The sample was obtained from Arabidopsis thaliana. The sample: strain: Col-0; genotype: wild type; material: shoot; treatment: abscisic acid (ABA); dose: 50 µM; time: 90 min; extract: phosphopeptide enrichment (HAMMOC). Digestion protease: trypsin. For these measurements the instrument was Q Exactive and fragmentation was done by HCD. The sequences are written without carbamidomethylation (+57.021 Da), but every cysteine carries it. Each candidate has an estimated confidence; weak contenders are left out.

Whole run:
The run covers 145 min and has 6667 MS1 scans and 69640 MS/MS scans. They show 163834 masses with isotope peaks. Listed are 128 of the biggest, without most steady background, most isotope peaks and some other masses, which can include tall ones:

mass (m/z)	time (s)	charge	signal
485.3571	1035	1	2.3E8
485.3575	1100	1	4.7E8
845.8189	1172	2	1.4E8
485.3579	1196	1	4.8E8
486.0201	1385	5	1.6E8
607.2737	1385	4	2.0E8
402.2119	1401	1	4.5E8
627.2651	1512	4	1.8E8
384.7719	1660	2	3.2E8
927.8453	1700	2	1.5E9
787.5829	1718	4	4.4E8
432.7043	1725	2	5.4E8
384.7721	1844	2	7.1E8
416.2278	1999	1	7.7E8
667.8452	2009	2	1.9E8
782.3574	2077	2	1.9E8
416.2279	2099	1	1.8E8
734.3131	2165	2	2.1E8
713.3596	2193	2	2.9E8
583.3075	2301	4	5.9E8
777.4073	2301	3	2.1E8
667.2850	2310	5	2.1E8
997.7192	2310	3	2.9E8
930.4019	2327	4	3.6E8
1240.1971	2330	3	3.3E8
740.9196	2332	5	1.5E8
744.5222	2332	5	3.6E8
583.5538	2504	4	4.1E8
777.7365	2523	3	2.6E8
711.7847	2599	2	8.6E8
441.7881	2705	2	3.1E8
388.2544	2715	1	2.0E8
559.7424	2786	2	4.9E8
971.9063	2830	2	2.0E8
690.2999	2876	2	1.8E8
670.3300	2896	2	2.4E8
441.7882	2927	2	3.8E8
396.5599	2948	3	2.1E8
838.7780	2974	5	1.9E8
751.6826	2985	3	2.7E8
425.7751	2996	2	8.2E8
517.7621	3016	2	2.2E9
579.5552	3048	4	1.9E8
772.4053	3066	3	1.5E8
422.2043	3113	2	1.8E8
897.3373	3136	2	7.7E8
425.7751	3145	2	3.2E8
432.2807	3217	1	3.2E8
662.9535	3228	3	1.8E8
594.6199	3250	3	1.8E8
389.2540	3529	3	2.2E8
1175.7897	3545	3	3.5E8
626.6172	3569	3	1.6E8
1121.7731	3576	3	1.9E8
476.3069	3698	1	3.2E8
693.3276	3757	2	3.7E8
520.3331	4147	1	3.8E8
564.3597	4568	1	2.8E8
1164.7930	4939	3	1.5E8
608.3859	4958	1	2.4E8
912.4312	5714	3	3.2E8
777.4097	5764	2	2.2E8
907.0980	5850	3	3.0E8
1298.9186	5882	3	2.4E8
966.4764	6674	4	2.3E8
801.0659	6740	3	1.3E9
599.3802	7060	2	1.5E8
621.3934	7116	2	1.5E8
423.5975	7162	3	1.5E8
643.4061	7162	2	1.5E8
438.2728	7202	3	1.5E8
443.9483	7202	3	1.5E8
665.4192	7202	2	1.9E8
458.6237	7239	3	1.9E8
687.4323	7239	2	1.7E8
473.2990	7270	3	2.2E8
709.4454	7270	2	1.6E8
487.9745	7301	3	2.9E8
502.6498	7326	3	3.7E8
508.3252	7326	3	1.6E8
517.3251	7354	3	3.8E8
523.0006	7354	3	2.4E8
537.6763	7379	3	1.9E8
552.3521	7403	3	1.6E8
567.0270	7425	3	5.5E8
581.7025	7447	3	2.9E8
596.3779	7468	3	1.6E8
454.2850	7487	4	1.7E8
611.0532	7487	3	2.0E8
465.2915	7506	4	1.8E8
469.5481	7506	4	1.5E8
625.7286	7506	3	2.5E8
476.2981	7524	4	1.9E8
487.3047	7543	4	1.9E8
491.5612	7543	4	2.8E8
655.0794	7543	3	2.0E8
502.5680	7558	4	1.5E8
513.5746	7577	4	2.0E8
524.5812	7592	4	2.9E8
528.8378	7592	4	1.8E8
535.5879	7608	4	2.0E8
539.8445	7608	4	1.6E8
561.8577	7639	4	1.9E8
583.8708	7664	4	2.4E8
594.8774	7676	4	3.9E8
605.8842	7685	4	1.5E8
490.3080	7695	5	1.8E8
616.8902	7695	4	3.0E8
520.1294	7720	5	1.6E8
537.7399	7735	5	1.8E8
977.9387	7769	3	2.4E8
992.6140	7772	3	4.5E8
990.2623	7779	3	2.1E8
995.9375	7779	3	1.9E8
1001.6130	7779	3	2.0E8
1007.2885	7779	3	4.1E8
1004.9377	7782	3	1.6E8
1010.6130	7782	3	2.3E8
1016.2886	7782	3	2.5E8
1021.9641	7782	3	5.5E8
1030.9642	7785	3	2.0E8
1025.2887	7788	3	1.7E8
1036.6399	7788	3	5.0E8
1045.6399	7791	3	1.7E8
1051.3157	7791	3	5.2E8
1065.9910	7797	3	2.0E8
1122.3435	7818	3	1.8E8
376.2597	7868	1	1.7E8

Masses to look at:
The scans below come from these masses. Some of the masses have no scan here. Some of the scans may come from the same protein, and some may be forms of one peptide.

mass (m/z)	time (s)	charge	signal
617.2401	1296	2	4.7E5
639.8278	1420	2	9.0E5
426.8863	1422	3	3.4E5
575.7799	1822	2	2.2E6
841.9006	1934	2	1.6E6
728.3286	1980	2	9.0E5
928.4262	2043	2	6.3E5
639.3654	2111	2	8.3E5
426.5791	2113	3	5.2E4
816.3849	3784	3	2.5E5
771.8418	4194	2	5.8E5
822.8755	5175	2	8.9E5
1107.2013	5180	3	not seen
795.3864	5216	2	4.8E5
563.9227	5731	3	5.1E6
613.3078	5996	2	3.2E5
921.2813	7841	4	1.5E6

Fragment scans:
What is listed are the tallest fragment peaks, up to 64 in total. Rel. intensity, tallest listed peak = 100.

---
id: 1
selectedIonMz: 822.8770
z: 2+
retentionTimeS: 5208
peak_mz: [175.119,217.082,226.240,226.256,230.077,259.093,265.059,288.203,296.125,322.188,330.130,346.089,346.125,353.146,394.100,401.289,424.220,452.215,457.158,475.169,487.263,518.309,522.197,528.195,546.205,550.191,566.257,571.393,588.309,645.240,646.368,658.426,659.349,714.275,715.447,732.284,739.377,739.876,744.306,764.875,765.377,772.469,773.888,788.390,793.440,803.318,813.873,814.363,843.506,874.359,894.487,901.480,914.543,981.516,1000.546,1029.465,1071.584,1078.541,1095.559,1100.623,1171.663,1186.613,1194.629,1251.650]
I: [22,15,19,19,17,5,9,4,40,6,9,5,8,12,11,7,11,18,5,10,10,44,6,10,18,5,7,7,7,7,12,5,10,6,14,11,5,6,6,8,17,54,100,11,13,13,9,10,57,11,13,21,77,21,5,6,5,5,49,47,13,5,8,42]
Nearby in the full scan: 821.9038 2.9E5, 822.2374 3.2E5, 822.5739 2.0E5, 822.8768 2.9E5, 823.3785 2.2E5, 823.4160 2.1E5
Assigned peaks: 175.119 y1, 322.188 y2, 518.309 y4, 646.368 y5, 793.440 y6, 894.487 y7, 981.516 y8, 1095.559 y9, 1194.629 y10, 1251.650 y11, 739.377 y13 2+, 265.059 b2, 394.100 b3, 550.191 b5, 1078.541 y9-NH3, 296.125 b3-H3PO4, 353.146 b4-H3PO4, 452.215 b5-H3PO4, 566.257 b6-H3PO4, 1029.465 b10-H3PO4, 522.197 a5, 773.888 prec-H3PO4 2+, 813.873 prec-H2O 2+, 814.363 prec-NH3 2+, 739.876 y13 2+ iso1
Rank 1: S(+79.97)PEGVNSTFQPVFR (high, 99%)
Probable second peptide in the scan: SEEEAWAAGGSGILLR (2+, m/z 823.42): 217.082 b2, 288.203 y2, 346.125 b3, 401.289 y3, 475.169 b4, 546.205 b5, 571.393 y5, 658.426 y6, 715.447 y7, 732.284 b6, 772.469 y8, 803.318 b7, 843.506 y9, 874.359 b8, 914.543 y10, 1100.623 y11, 1171.663 y12

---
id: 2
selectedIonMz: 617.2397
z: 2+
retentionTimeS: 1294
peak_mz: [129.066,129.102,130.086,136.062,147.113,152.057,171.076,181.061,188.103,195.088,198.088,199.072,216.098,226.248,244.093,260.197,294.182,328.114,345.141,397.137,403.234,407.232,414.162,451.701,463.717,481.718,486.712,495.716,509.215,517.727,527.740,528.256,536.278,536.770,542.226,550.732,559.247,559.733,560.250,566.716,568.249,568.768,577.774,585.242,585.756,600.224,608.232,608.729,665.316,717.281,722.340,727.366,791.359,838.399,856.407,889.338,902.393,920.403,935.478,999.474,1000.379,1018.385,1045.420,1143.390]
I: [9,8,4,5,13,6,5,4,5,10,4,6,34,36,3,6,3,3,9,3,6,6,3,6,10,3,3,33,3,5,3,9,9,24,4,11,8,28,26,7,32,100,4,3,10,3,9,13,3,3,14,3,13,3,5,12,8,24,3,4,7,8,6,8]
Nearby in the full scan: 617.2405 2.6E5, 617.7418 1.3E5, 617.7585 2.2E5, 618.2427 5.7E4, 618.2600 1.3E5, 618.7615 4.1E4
Assigned peaks: 147.113 y1, 260.197 y2, 407.232 y3, 536.278 y4, 665.316 y5, 722.340 y6, 889.338 y7, 1018.385 y8, 566.716 y9 2+, 216.098 b2, 345.141 b3, 129.102 y1-H2O, 130.086 y1-NH3, 791.359 y7-H3PO4, 920.403 y8-H3PO4, 1000.379 y8-H2O, 517.727 y9-H3PO4 2+, 198.088 b2-H2O, 199.072 b2-NH3, 328.114 b3-NH3, 414.162 b4-H3PO4, 600.224 b6-H3PO4, 188.103 a2, 568.249 prec-H3PO4 2+, 585.242 prec-CH4SO 2+, 608.232 prec-H2O 2+, 608.729 prec-NH3 2+
Rank 1: TNES(+79.97)GEEM(+15.99)LK (high, 99%)

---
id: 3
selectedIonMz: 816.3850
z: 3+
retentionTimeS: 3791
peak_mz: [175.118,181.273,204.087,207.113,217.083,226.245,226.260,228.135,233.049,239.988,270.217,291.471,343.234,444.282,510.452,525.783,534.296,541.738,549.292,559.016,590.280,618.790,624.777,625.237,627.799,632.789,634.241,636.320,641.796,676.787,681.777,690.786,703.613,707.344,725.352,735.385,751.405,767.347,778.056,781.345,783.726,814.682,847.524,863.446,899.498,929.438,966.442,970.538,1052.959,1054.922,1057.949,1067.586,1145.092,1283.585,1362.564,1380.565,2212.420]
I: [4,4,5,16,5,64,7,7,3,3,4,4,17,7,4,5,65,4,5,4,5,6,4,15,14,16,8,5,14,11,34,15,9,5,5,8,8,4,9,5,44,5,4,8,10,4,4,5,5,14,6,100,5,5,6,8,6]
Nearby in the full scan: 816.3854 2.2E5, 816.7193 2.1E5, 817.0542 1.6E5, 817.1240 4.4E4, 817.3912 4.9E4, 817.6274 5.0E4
Assigned peaks: 343.234 y3, 444.282 y4, 899.498 y8, 970.538 y9, 1067.586 y10, 534.296 y10 2+, 634.241 b10 2+, 1380.565 b11, 690.786 b11 2+, 1052.959 b18 2+, 525.783 y10-NH3 2+, 541.738 b9-H3PO4 2+, 625.237 b10-H2O 2+, 1362.564 b11-H2O, 641.796 b11-H3PO4 2+, 681.777 b11-H2O 2+, 783.726 prec-H3PO4 3+, 228.135 int NL
Rank 1: S(+79.97)FES(+79.97)PRKSTSIPANNNLTPVK (low, 45%); or SFES(+79.97)PRKS(+79.97)TSIPANNNLTPVK (very low, 15%); or S(+79.97)FESPRKS(+79.97)TSIPANNNLTPVK (very low, 10%); or SFES(+79.97)PRKST(+79.97)SIPANNNLTPVK (very low, 10%); or something else (very low, 20%)
Localization is not certain.

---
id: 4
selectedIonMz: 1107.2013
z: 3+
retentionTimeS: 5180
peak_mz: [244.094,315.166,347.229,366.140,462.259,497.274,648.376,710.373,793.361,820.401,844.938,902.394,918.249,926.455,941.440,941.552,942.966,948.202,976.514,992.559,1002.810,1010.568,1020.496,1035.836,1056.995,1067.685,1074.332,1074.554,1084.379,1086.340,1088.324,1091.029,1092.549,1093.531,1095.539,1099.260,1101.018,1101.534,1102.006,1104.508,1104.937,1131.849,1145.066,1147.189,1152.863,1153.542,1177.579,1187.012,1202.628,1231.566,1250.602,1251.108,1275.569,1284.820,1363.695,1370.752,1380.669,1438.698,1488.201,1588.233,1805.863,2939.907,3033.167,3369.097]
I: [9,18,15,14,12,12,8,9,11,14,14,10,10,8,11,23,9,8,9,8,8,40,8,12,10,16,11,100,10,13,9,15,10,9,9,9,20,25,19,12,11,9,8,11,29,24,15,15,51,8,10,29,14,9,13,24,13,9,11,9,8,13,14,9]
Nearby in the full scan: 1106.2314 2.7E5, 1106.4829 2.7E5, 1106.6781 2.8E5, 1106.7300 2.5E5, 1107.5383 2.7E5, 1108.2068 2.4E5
Assigned peaks: 347.229 y3, 462.259 y4, 1202.628 y11, 844.938 y16 2+, 1250.602 y24 2+, 315.166 b3, 820.401 b7, 1275.569 b12, 902.394 b17 2+, 497.274 b5-H3PO4, 1177.579 b12-H3PO4, 1380.669 b27-H3PO4 2+, 1074.554 prec-H3PO4 3+, 1101.534 prec-NH3 3+, 244.094 int DAG, 1251.108 y24 2+ iso1
Rank 1: TNVIS(+79.97)PKPDAGDQLDGDVSKPENTSLVDSIK (fairly high, 90%)

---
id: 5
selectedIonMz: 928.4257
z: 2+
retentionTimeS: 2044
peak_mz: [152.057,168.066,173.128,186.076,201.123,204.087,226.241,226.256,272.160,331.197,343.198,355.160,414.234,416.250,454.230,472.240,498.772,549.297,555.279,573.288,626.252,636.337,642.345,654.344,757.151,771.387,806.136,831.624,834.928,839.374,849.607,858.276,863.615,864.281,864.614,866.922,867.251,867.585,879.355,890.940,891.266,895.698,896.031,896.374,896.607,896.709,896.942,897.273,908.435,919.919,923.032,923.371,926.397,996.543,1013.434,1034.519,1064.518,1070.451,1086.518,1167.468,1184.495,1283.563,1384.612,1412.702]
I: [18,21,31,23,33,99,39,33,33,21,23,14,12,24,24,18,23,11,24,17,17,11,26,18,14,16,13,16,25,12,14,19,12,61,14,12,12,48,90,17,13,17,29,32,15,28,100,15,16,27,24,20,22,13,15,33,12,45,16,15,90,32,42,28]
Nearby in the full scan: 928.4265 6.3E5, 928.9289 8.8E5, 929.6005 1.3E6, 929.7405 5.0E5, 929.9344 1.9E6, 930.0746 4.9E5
Assigned peaks: 331.197 y3, 626.252 y5, 839.374 y7, 926.397 y8, 1013.434 y9, 1070.451 y10, 1184.495 y11, 1283.563 y12, 1384.612 y13, 201.123 b2, 272.160 b3, 343.198 b4, 472.240 b5, 573.288 b6, 414.234 y4-H3PO4, 1086.518 y11-H3PO4, 1167.468 y11-NH3, 454.230 b5-H2O, 555.279 b6-H2O, 654.344 b7-H2O, 173.128 a2, 919.919 prec-NH3 2+
Rank 1: TVAAETVNGSSNVNT(+79.97)PSK (fairly high, 90%); or TVAAETVNGSSNVNTPS(+79.97)K (very low, 10%)
Localization is not certain.

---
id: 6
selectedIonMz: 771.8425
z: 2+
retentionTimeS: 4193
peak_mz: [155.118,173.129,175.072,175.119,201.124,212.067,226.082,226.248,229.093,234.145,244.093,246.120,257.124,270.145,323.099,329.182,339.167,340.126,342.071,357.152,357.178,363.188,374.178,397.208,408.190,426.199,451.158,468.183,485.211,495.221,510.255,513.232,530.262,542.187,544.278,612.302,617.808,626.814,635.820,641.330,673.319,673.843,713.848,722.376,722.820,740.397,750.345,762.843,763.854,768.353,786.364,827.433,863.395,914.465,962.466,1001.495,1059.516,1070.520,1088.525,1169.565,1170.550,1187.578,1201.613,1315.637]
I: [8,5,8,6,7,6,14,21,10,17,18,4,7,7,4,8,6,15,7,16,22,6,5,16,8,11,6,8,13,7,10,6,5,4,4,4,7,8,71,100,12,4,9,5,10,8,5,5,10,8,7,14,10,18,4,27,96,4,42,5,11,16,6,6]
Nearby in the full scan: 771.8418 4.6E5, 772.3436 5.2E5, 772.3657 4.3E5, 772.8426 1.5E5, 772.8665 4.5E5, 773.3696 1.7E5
Assigned peaks: 234.145 y2, 397.208 y3, 544.278 y4, 641.330 y5, 740.397 y6, 827.433 y7, 914.465 y8, 1001.495 y9, 1088.525 y10, 1201.613 y11, 175.072 b2, 342.071 b3, 542.187 b5, 1070.520 y10-H2O, 635.820 y12-H3PO4 2+, 244.093 b3-H3PO4, 357.178 b4-H3PO4, 762.843 prec-H2O 2+, 173.129 int LS-CO, 201.124 int LS, 408.190 int PFY
Rank 1: SSS(+79.97)LSSSSVPFYSK (fairly high, 90%); or S(+79.97)SSLSSSSVPFYSK (very low, 5%); or SS(+79.97)SLSSSSVPFYSK (very low, 5%)
Localization is not certain.

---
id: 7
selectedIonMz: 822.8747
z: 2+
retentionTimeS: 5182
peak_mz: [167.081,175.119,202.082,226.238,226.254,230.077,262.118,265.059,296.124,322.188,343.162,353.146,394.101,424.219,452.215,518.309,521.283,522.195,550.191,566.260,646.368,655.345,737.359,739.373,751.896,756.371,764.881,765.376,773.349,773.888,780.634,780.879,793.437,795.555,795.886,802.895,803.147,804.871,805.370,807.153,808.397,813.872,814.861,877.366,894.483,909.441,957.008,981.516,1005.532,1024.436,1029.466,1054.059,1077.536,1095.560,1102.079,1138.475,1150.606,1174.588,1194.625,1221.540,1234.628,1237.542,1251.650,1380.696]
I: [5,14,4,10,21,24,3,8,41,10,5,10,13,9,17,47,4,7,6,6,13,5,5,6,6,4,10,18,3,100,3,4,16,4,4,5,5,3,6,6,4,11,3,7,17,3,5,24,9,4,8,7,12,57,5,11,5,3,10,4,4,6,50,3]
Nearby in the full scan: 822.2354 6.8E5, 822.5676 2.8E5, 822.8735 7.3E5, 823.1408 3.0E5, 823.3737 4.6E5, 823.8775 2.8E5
Same precursor as scan 1 and at about the same time. The peaks in common include that scan's y5, y6, y7, y8, y9, y10, y11 and y13 2+.
Assigned peaks: 175.119 y1, 322.188 y2, 518.309 y4, 646.368 y5, 793.437 y6, 894.483 y7, 981.516 y8, 1095.560 y9, 1194.625 y10, 1251.650 y11, 1380.696 y12, 739.373 y13 2+, 265.059 b2, 394.101 b3, 550.191 b5, 1234.628 y11-NH3, 167.081 b2-H3PO4, 296.124 b3-H3PO4, 353.146 b4-H3PO4, 452.215 b5-H3PO4, 566.260 b6-H3PO4, 1029.466 b10-H3PO4, 522.195 a5, 773.888 prec-H3PO4 2+, 813.872 prec-H2O 2+, 202.082 int NS
Rank 1: S(+79.97)PEGVNSTFQPVFR (high, 99%)

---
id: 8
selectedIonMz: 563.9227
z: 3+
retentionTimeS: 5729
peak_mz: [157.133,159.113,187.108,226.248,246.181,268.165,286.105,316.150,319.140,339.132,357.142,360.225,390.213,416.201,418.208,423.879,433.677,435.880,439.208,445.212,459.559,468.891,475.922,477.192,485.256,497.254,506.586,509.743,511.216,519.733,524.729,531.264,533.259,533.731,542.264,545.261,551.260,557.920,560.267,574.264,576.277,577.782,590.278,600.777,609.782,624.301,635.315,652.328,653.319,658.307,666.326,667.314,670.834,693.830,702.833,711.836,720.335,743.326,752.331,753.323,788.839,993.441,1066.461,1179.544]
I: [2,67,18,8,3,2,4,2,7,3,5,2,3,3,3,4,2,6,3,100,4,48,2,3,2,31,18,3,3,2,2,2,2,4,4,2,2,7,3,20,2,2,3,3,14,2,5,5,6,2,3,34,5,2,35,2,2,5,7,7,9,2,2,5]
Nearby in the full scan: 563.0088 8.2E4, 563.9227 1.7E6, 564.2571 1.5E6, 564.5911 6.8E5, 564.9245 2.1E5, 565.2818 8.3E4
Assigned peaks: no assignments
Rank 1: no peptide assigned

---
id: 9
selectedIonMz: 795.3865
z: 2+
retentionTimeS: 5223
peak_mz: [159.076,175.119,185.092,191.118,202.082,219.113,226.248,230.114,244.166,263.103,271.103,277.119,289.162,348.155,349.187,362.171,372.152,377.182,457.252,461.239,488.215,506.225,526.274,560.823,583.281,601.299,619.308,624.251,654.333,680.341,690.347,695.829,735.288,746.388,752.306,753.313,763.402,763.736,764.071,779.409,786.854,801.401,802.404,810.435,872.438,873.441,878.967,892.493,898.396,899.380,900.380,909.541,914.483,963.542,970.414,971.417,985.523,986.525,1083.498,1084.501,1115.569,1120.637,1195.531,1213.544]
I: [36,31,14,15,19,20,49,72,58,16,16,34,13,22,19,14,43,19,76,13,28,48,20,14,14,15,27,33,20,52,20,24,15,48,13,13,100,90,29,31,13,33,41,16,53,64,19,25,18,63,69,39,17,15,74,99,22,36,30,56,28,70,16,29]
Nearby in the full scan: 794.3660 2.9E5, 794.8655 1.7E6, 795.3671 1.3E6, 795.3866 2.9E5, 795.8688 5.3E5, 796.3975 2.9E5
Assigned peaks: 244.166 y2, 909.541 y8, 1120.637 y10, 560.823 y10 2+, 202.082 b2, 271.103 b3-H3PO4, 372.152 b4-H3PO4, 746.388 prec-H3PO4 2+
Rank 1: SNS(+79.97)TPNPNLDLLPK (low, 40%); or SNST(+79.97)PNPNLDLLPK (very low, 30%); or S(+79.97)NSTPNPNLDLLPK (very low, 20%)
Localization is not certain.

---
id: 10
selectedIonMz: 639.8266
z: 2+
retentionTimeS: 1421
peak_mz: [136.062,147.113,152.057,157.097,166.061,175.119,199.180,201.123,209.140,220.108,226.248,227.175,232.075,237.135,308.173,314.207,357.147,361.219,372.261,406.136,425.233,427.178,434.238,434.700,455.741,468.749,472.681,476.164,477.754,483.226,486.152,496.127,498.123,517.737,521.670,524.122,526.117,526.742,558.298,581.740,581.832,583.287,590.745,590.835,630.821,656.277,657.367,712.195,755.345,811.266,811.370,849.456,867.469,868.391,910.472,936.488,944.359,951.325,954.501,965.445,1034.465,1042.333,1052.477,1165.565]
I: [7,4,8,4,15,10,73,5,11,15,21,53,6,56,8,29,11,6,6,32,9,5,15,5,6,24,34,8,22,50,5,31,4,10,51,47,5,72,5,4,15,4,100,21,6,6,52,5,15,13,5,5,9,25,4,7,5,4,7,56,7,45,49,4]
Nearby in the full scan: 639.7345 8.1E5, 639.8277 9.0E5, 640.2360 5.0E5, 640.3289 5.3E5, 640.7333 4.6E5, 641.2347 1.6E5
Assigned peaks: 147.113 y1, 372.261 y3, 811.370 y7, 868.391 y8, 434.700 y8 2+, 965.445 y9, 483.226 y9 2+, 1052.477 y10, 526.742 y10 2+, 1165.565 y11, 583.287 y11 2+, 227.175 b2, 314.207 b3, 867.469 y9-H3PO4, 434.238 y9-H3PO4 2+, 954.501 y10-H3PO4, 1034.465 y10-H2O, 477.754 y10-H3PO4 2+, 517.737 y10-H2O 2+, 199.180 a2, 590.835 prec-H3PO4 2+, 630.821 prec-H2O 2+, 201.123 int IS
Rank 1: IISPGGNTS(+79.97)PKK (fairly high, 85%); or IISPGGNT(+79.97)SPKK (very low, 15%)
Localization is not certain.

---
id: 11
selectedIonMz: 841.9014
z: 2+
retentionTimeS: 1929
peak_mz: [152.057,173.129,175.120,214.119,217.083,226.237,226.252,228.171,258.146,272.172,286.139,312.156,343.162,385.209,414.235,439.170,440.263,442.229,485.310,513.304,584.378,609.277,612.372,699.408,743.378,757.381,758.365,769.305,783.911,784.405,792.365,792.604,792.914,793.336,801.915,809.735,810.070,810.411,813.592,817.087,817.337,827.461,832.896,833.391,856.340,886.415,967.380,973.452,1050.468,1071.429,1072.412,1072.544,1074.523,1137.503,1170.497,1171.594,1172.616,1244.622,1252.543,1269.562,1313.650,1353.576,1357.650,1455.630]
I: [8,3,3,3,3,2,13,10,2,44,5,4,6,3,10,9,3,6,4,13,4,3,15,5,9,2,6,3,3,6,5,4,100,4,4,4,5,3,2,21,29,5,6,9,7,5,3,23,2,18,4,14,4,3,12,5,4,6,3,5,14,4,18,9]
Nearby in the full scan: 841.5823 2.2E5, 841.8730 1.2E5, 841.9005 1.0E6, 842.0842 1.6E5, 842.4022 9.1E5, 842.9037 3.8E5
Assigned peaks: 175.120 y1, 272.172 y2, 439.170 y3, 609.277 y5, 769.305 y6, 856.340 y7, 1071.429 y9, 1170.497 y10, 1269.562 y11, 1455.630 y13, 792.365 y14 2+, 228.171 b2, 414.235 b4, 513.304 b5, 612.372 b6, 699.408 b7, 827.461 b8, 1074.523 b10, 1244.622 b12, 440.263 y4-H3PO4, 758.365 y7-H3PO4, 886.415 y8-H3PO4, 967.380 y8-NH3, 973.452 y9-H3PO4, 1171.594 y11-H3PO4, 1252.543 y11-NH3, 1357.650 y13-H3PO4, 743.378 y14-H3PO4 2+, 1313.650 b13-H3PO4, 485.310 a5, 584.378 a6, 792.914 prec-H3PO4 2+, 832.896 prec-H2O 2+, 833.391 prec-NH3 2+, 286.139 int GEV, 385.209 int GEVV
Rank 1: VKGEVVSQSCAVS(+79.97)PR (high, 99%)

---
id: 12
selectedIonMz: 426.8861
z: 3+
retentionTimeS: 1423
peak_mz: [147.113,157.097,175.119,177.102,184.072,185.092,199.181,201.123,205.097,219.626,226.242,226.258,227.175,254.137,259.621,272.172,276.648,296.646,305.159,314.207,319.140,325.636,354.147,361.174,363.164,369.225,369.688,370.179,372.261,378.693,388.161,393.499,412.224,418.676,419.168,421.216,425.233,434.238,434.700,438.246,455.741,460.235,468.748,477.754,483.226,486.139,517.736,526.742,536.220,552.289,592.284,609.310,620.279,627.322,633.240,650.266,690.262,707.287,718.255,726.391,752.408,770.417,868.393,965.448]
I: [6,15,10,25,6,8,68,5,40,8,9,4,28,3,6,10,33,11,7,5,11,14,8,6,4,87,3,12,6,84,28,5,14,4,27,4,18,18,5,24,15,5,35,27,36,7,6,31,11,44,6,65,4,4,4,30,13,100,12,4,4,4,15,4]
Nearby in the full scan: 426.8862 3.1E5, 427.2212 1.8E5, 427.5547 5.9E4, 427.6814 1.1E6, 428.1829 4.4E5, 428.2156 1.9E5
Same neutral mass as scan 10, at another charge and at about the same time. The peaks in common include that scan's b3, y1, y3, y8, y8 2+, y9, y9 2+ and y10 2+.
Assigned peaks: 147.113 y1, 372.261 y3, 868.393 y8, 434.700 y8 2+, 965.448 y9, 483.226 y9 2+, 526.742 y10 2+, 227.175 b2, 314.207 b3, 770.417 y8-H3PO4, 434.238 y9-H3PO4 2+, 477.754 y10-H3PO4 2+, 517.736 y10-H2O 2+, 199.181 a2, 421.216 prec-NH3 3+
Rank 1: IISPGGNTS(+79.97)PKK (medium, 80%); or IISPGGNT(+79.97)SPKK (very low, 5%)
Localization is not certain.

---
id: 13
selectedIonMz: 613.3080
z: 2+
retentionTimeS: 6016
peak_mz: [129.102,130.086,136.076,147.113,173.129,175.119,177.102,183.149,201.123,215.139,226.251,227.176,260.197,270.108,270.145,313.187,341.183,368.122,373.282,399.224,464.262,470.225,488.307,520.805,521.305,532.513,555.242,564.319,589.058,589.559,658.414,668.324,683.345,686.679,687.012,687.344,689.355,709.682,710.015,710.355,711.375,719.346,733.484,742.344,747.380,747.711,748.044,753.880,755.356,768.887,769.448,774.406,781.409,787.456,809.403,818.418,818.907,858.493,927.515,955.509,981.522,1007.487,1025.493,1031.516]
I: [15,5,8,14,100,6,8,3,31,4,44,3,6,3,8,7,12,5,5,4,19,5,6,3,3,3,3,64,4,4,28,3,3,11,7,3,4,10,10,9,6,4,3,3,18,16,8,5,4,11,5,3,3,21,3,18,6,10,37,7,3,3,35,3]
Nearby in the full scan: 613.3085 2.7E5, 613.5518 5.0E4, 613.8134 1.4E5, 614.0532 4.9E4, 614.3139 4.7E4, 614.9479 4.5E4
Assigned peaks: 147.113 y1, 260.197 y2, 373.282 y3, 488.307 y4, 658.414 y6, 787.456 y7, 858.493 y8, 1025.493 y9, 201.123 b2, 368.122 b3, 129.102 y1-H2O, 130.086 y1-NH3, 769.448 y7-H2O, 927.515 y9-H3PO4, 1007.487 y9-H2O, 464.262 y9-H3PO4 2+, 520.805 y10-H3PO4 2+, 270.145 b3-H3PO4, 341.183 b4-H3PO4, 470.225 b5-H3PO4, 755.356 b8-H3PO4, 981.522 b10-H3PO4, 173.129 a2, 564.319 prec-H3PO4 2+, 227.176 int LL, 399.224 int GLDL, 521.305 y10-H3PO4 2+ iso1
Rank 1: SIS(+79.97)AEGLDLLK (high, 99%)

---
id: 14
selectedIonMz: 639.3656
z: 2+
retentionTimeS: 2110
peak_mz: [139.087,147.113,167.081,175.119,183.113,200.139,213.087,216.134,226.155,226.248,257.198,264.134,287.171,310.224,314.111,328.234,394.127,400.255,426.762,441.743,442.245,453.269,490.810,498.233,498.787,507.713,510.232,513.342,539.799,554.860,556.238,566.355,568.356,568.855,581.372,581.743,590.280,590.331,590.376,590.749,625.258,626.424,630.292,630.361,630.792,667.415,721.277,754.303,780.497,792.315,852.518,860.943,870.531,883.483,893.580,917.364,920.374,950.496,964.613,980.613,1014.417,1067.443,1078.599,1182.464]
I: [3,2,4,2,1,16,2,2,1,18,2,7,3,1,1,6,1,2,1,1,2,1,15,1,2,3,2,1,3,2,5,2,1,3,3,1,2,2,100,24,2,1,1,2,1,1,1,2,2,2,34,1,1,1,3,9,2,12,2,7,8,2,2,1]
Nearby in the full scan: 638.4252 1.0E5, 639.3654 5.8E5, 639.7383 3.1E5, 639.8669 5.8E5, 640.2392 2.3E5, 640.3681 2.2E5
Assigned peaks: 147.113 y1, 314.111 y2, 498.233 y4, 950.496 y8, 1078.599 y9, 539.799 y9 2+, 200.139 b2, 328.234 b3, 667.415 b6, 780.497 b7, 893.580 b8, 964.613 b9, 216.134 y2-H3PO4, 287.171 y3-H3PO4, 400.255 y4-H3PO4, 513.342 y5-H3PO4, 626.424 y6-H3PO4, 852.518 y8-H3PO4, 426.762 y8-H3PO4 2+, 980.613 y9-H3PO4, 490.810 y9-H3PO4 2+, 554.860 y10-H3PO4 2+, 183.113 b2-NH3, 310.224 b3-H2O, 590.376 prec-H3PO4 2+, 630.361 prec-H2O 2+, 226.155 int KP, 257.198 int KK, 453.269 int PEIL, 566.355 int PEILL
Rank 1: AKKPEILLAS(+79.97)K (high, 99%)

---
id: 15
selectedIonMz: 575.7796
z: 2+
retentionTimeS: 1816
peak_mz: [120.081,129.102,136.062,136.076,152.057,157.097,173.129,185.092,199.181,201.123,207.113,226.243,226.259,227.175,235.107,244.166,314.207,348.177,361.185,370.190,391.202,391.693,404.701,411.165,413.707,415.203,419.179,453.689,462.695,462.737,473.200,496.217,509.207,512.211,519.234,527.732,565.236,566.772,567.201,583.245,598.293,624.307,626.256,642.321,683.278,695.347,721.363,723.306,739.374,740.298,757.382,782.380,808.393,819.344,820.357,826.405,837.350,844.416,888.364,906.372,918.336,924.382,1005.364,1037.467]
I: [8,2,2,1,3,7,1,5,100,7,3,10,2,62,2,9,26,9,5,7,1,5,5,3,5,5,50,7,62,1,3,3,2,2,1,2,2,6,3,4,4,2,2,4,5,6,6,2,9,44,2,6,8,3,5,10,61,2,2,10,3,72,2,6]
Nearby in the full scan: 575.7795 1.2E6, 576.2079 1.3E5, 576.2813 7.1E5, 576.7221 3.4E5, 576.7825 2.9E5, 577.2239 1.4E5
Relative to scan 10, the neutral mass is about 128.09 Da lighter. Recurring here: scan 10's b2 and b3. Moved by the same mass, divided by the ion's charge: that scan's y3 to 244.166 (y2 here), y7 to 683.278 (y6 here), y8 to 740.298 (y7 here), y9 to 837.350 (y8 here), y9 2+ to 419.179 (y8 2+ here).
Assigned peaks: 244.166 y2, 411.165 y3, 512.211 y4, 626.256 y5, 683.278 y6, 740.298 y7, 837.350 y8, 419.179 y8 2+, 924.382 y9, 462.695 y9 2+, 1037.467 y10, 519.234 y10 2+, 227.175 b2, 314.207 b3, 129.102 y1-H2O, 642.321 y7-H3PO4, 739.374 y8-H3PO4, 819.344 y8-H2O, 370.190 y8-H3PO4 2+, 826.405 y9-H3PO4, 906.372 y9-H2O, 413.707 y9-H3PO4 2+, 453.689 y9-H2O 2+, 199.181 a2, 566.772 prec-H2O 2+, 157.097 int SP-CO, 173.129 int IS-CO, 185.092 int SP, 201.123 int IS
Rank 1: IISPGGNTS(+79.97)PK (high, 98%)

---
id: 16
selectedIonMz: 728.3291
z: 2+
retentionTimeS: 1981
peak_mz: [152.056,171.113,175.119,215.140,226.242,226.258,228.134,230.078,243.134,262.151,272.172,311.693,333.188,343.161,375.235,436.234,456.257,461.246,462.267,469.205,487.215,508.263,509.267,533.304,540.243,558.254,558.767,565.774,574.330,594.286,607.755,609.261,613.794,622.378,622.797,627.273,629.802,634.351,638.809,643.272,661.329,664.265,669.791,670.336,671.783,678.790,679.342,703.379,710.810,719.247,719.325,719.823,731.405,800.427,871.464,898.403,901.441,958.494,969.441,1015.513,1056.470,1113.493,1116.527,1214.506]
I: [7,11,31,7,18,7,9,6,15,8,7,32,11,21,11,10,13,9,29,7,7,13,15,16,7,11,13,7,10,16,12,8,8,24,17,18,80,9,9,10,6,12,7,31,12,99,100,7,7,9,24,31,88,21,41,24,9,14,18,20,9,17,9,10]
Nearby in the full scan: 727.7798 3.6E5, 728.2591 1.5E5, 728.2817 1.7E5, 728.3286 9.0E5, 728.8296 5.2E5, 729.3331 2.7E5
Assigned peaks: 175.119 y1, 375.235 y3, 462.267 y4, 533.304 y5, 634.351 y6, 731.405 y7, 898.403 y8, 969.441 y9, 1056.470 y10, 1113.493 y11, 643.272 y13 2+, 671.783 y14 2+, 171.113 b2, 228.134 b3, 343.161 b4, 487.215 b6, 558.254 b7, 800.427 y8-H3PO4, 871.464 y9-H3PO4, 436.234 y9-H3PO4 2+, 958.494 y10-H3PO4, 1015.513 y11-H3PO4, 508.263 y11-H3PO4 2+, 565.774 y12-H3PO4 2+, 594.286 y13-H3PO4 2+, 622.797 y14-H3PO4 2+, 469.205 b6-H2O, 540.243 b7-H2O, 627.273 b8-H3PO4, 679.342 prec-H3PO4 2+, 719.325 prec-H2O 2+, 230.078 int GGD, 719.823 prec-H2O 2+ iso1
Rank 1: LGGDGSAS(+79.97)PTASTVR (high, 99%)

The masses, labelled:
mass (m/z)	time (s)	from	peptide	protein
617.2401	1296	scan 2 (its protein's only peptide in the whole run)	TNES(+79.97)GEEM(+15.99)LK	GEBP (rests on one peptide)
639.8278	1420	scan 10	IISPGGNTS(+79.97)PKK (site uncertain)	CIP4
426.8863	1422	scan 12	IISPGGNTS(+79.97)PKK (site uncertain)	CIP4
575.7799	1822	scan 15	IISPGGNTS(+79.97)PK	CIP4
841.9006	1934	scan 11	VKGEVVSQSCAVS(+79.97)PR	CIP4
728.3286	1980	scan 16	LGGDGSAS(+79.97)PTASTVR	MLO8
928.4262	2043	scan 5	TVAAETVNGSSNVNT(+79.97)PSK (site uncertain)	Hyccin (A0A178UFA2)
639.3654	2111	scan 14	AKKPEILLAS(+79.97)K	Hyccin (A0A178UFA2)
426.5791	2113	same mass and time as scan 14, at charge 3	AKKPEILLAS(+79.97)K	Hyccin (A0A178UFA2)
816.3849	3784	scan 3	S(+79.97)FES(+79.97)PRKSTSIPANNNLTPVK (only a guess)	Y-2, if the peptide is right
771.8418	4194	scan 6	SSS(+79.97)LSSSSVPFYSK (site uncertain)	T22E19.4
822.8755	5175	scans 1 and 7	S(+79.97)PEGVNSTFQPVFR	At3g51470
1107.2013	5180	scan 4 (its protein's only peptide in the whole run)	TNVIS(+79.97)PKPDAGDQLDGDVSKPENTSLVDSIK	TFIIS central domain-containing protein (A0A654G4M3) (rests on one peptide)
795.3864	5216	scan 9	SNS(+79.97)TPNPNLDLLPK (site uncertain)	T22E19.4
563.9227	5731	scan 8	not assigned	-
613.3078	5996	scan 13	SIS(+79.97)AEGLDLLK	At3g51470
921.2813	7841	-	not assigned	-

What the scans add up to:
- Scans 1, 7 and 13: 2 peptides of Probable protein phosphatase 2C 47 (At3g51470, Q9SD02). These scans cover residues 59-72 and 345-355 of its 361 residues.
- Scans 5 and 14: 2 peptides of Hyccin (At5g64090, A0A178UFA2). These scans cover residues 420-448 of its 448 residues.
- Scans 6 and 9: 2 peptides of Uncharacterized protein T22E19.4 (T22E19.4, Q9C9G8). These scans cover residues 168-181 and 202-215 of its 294 residues.
- Scans 10, 11, 12 and 15: 3 peptides of COP1-interacting protein 4 (CIP4, Q9C5U5). These scans cover residues 157-168 and 188-202 of its 915 residues.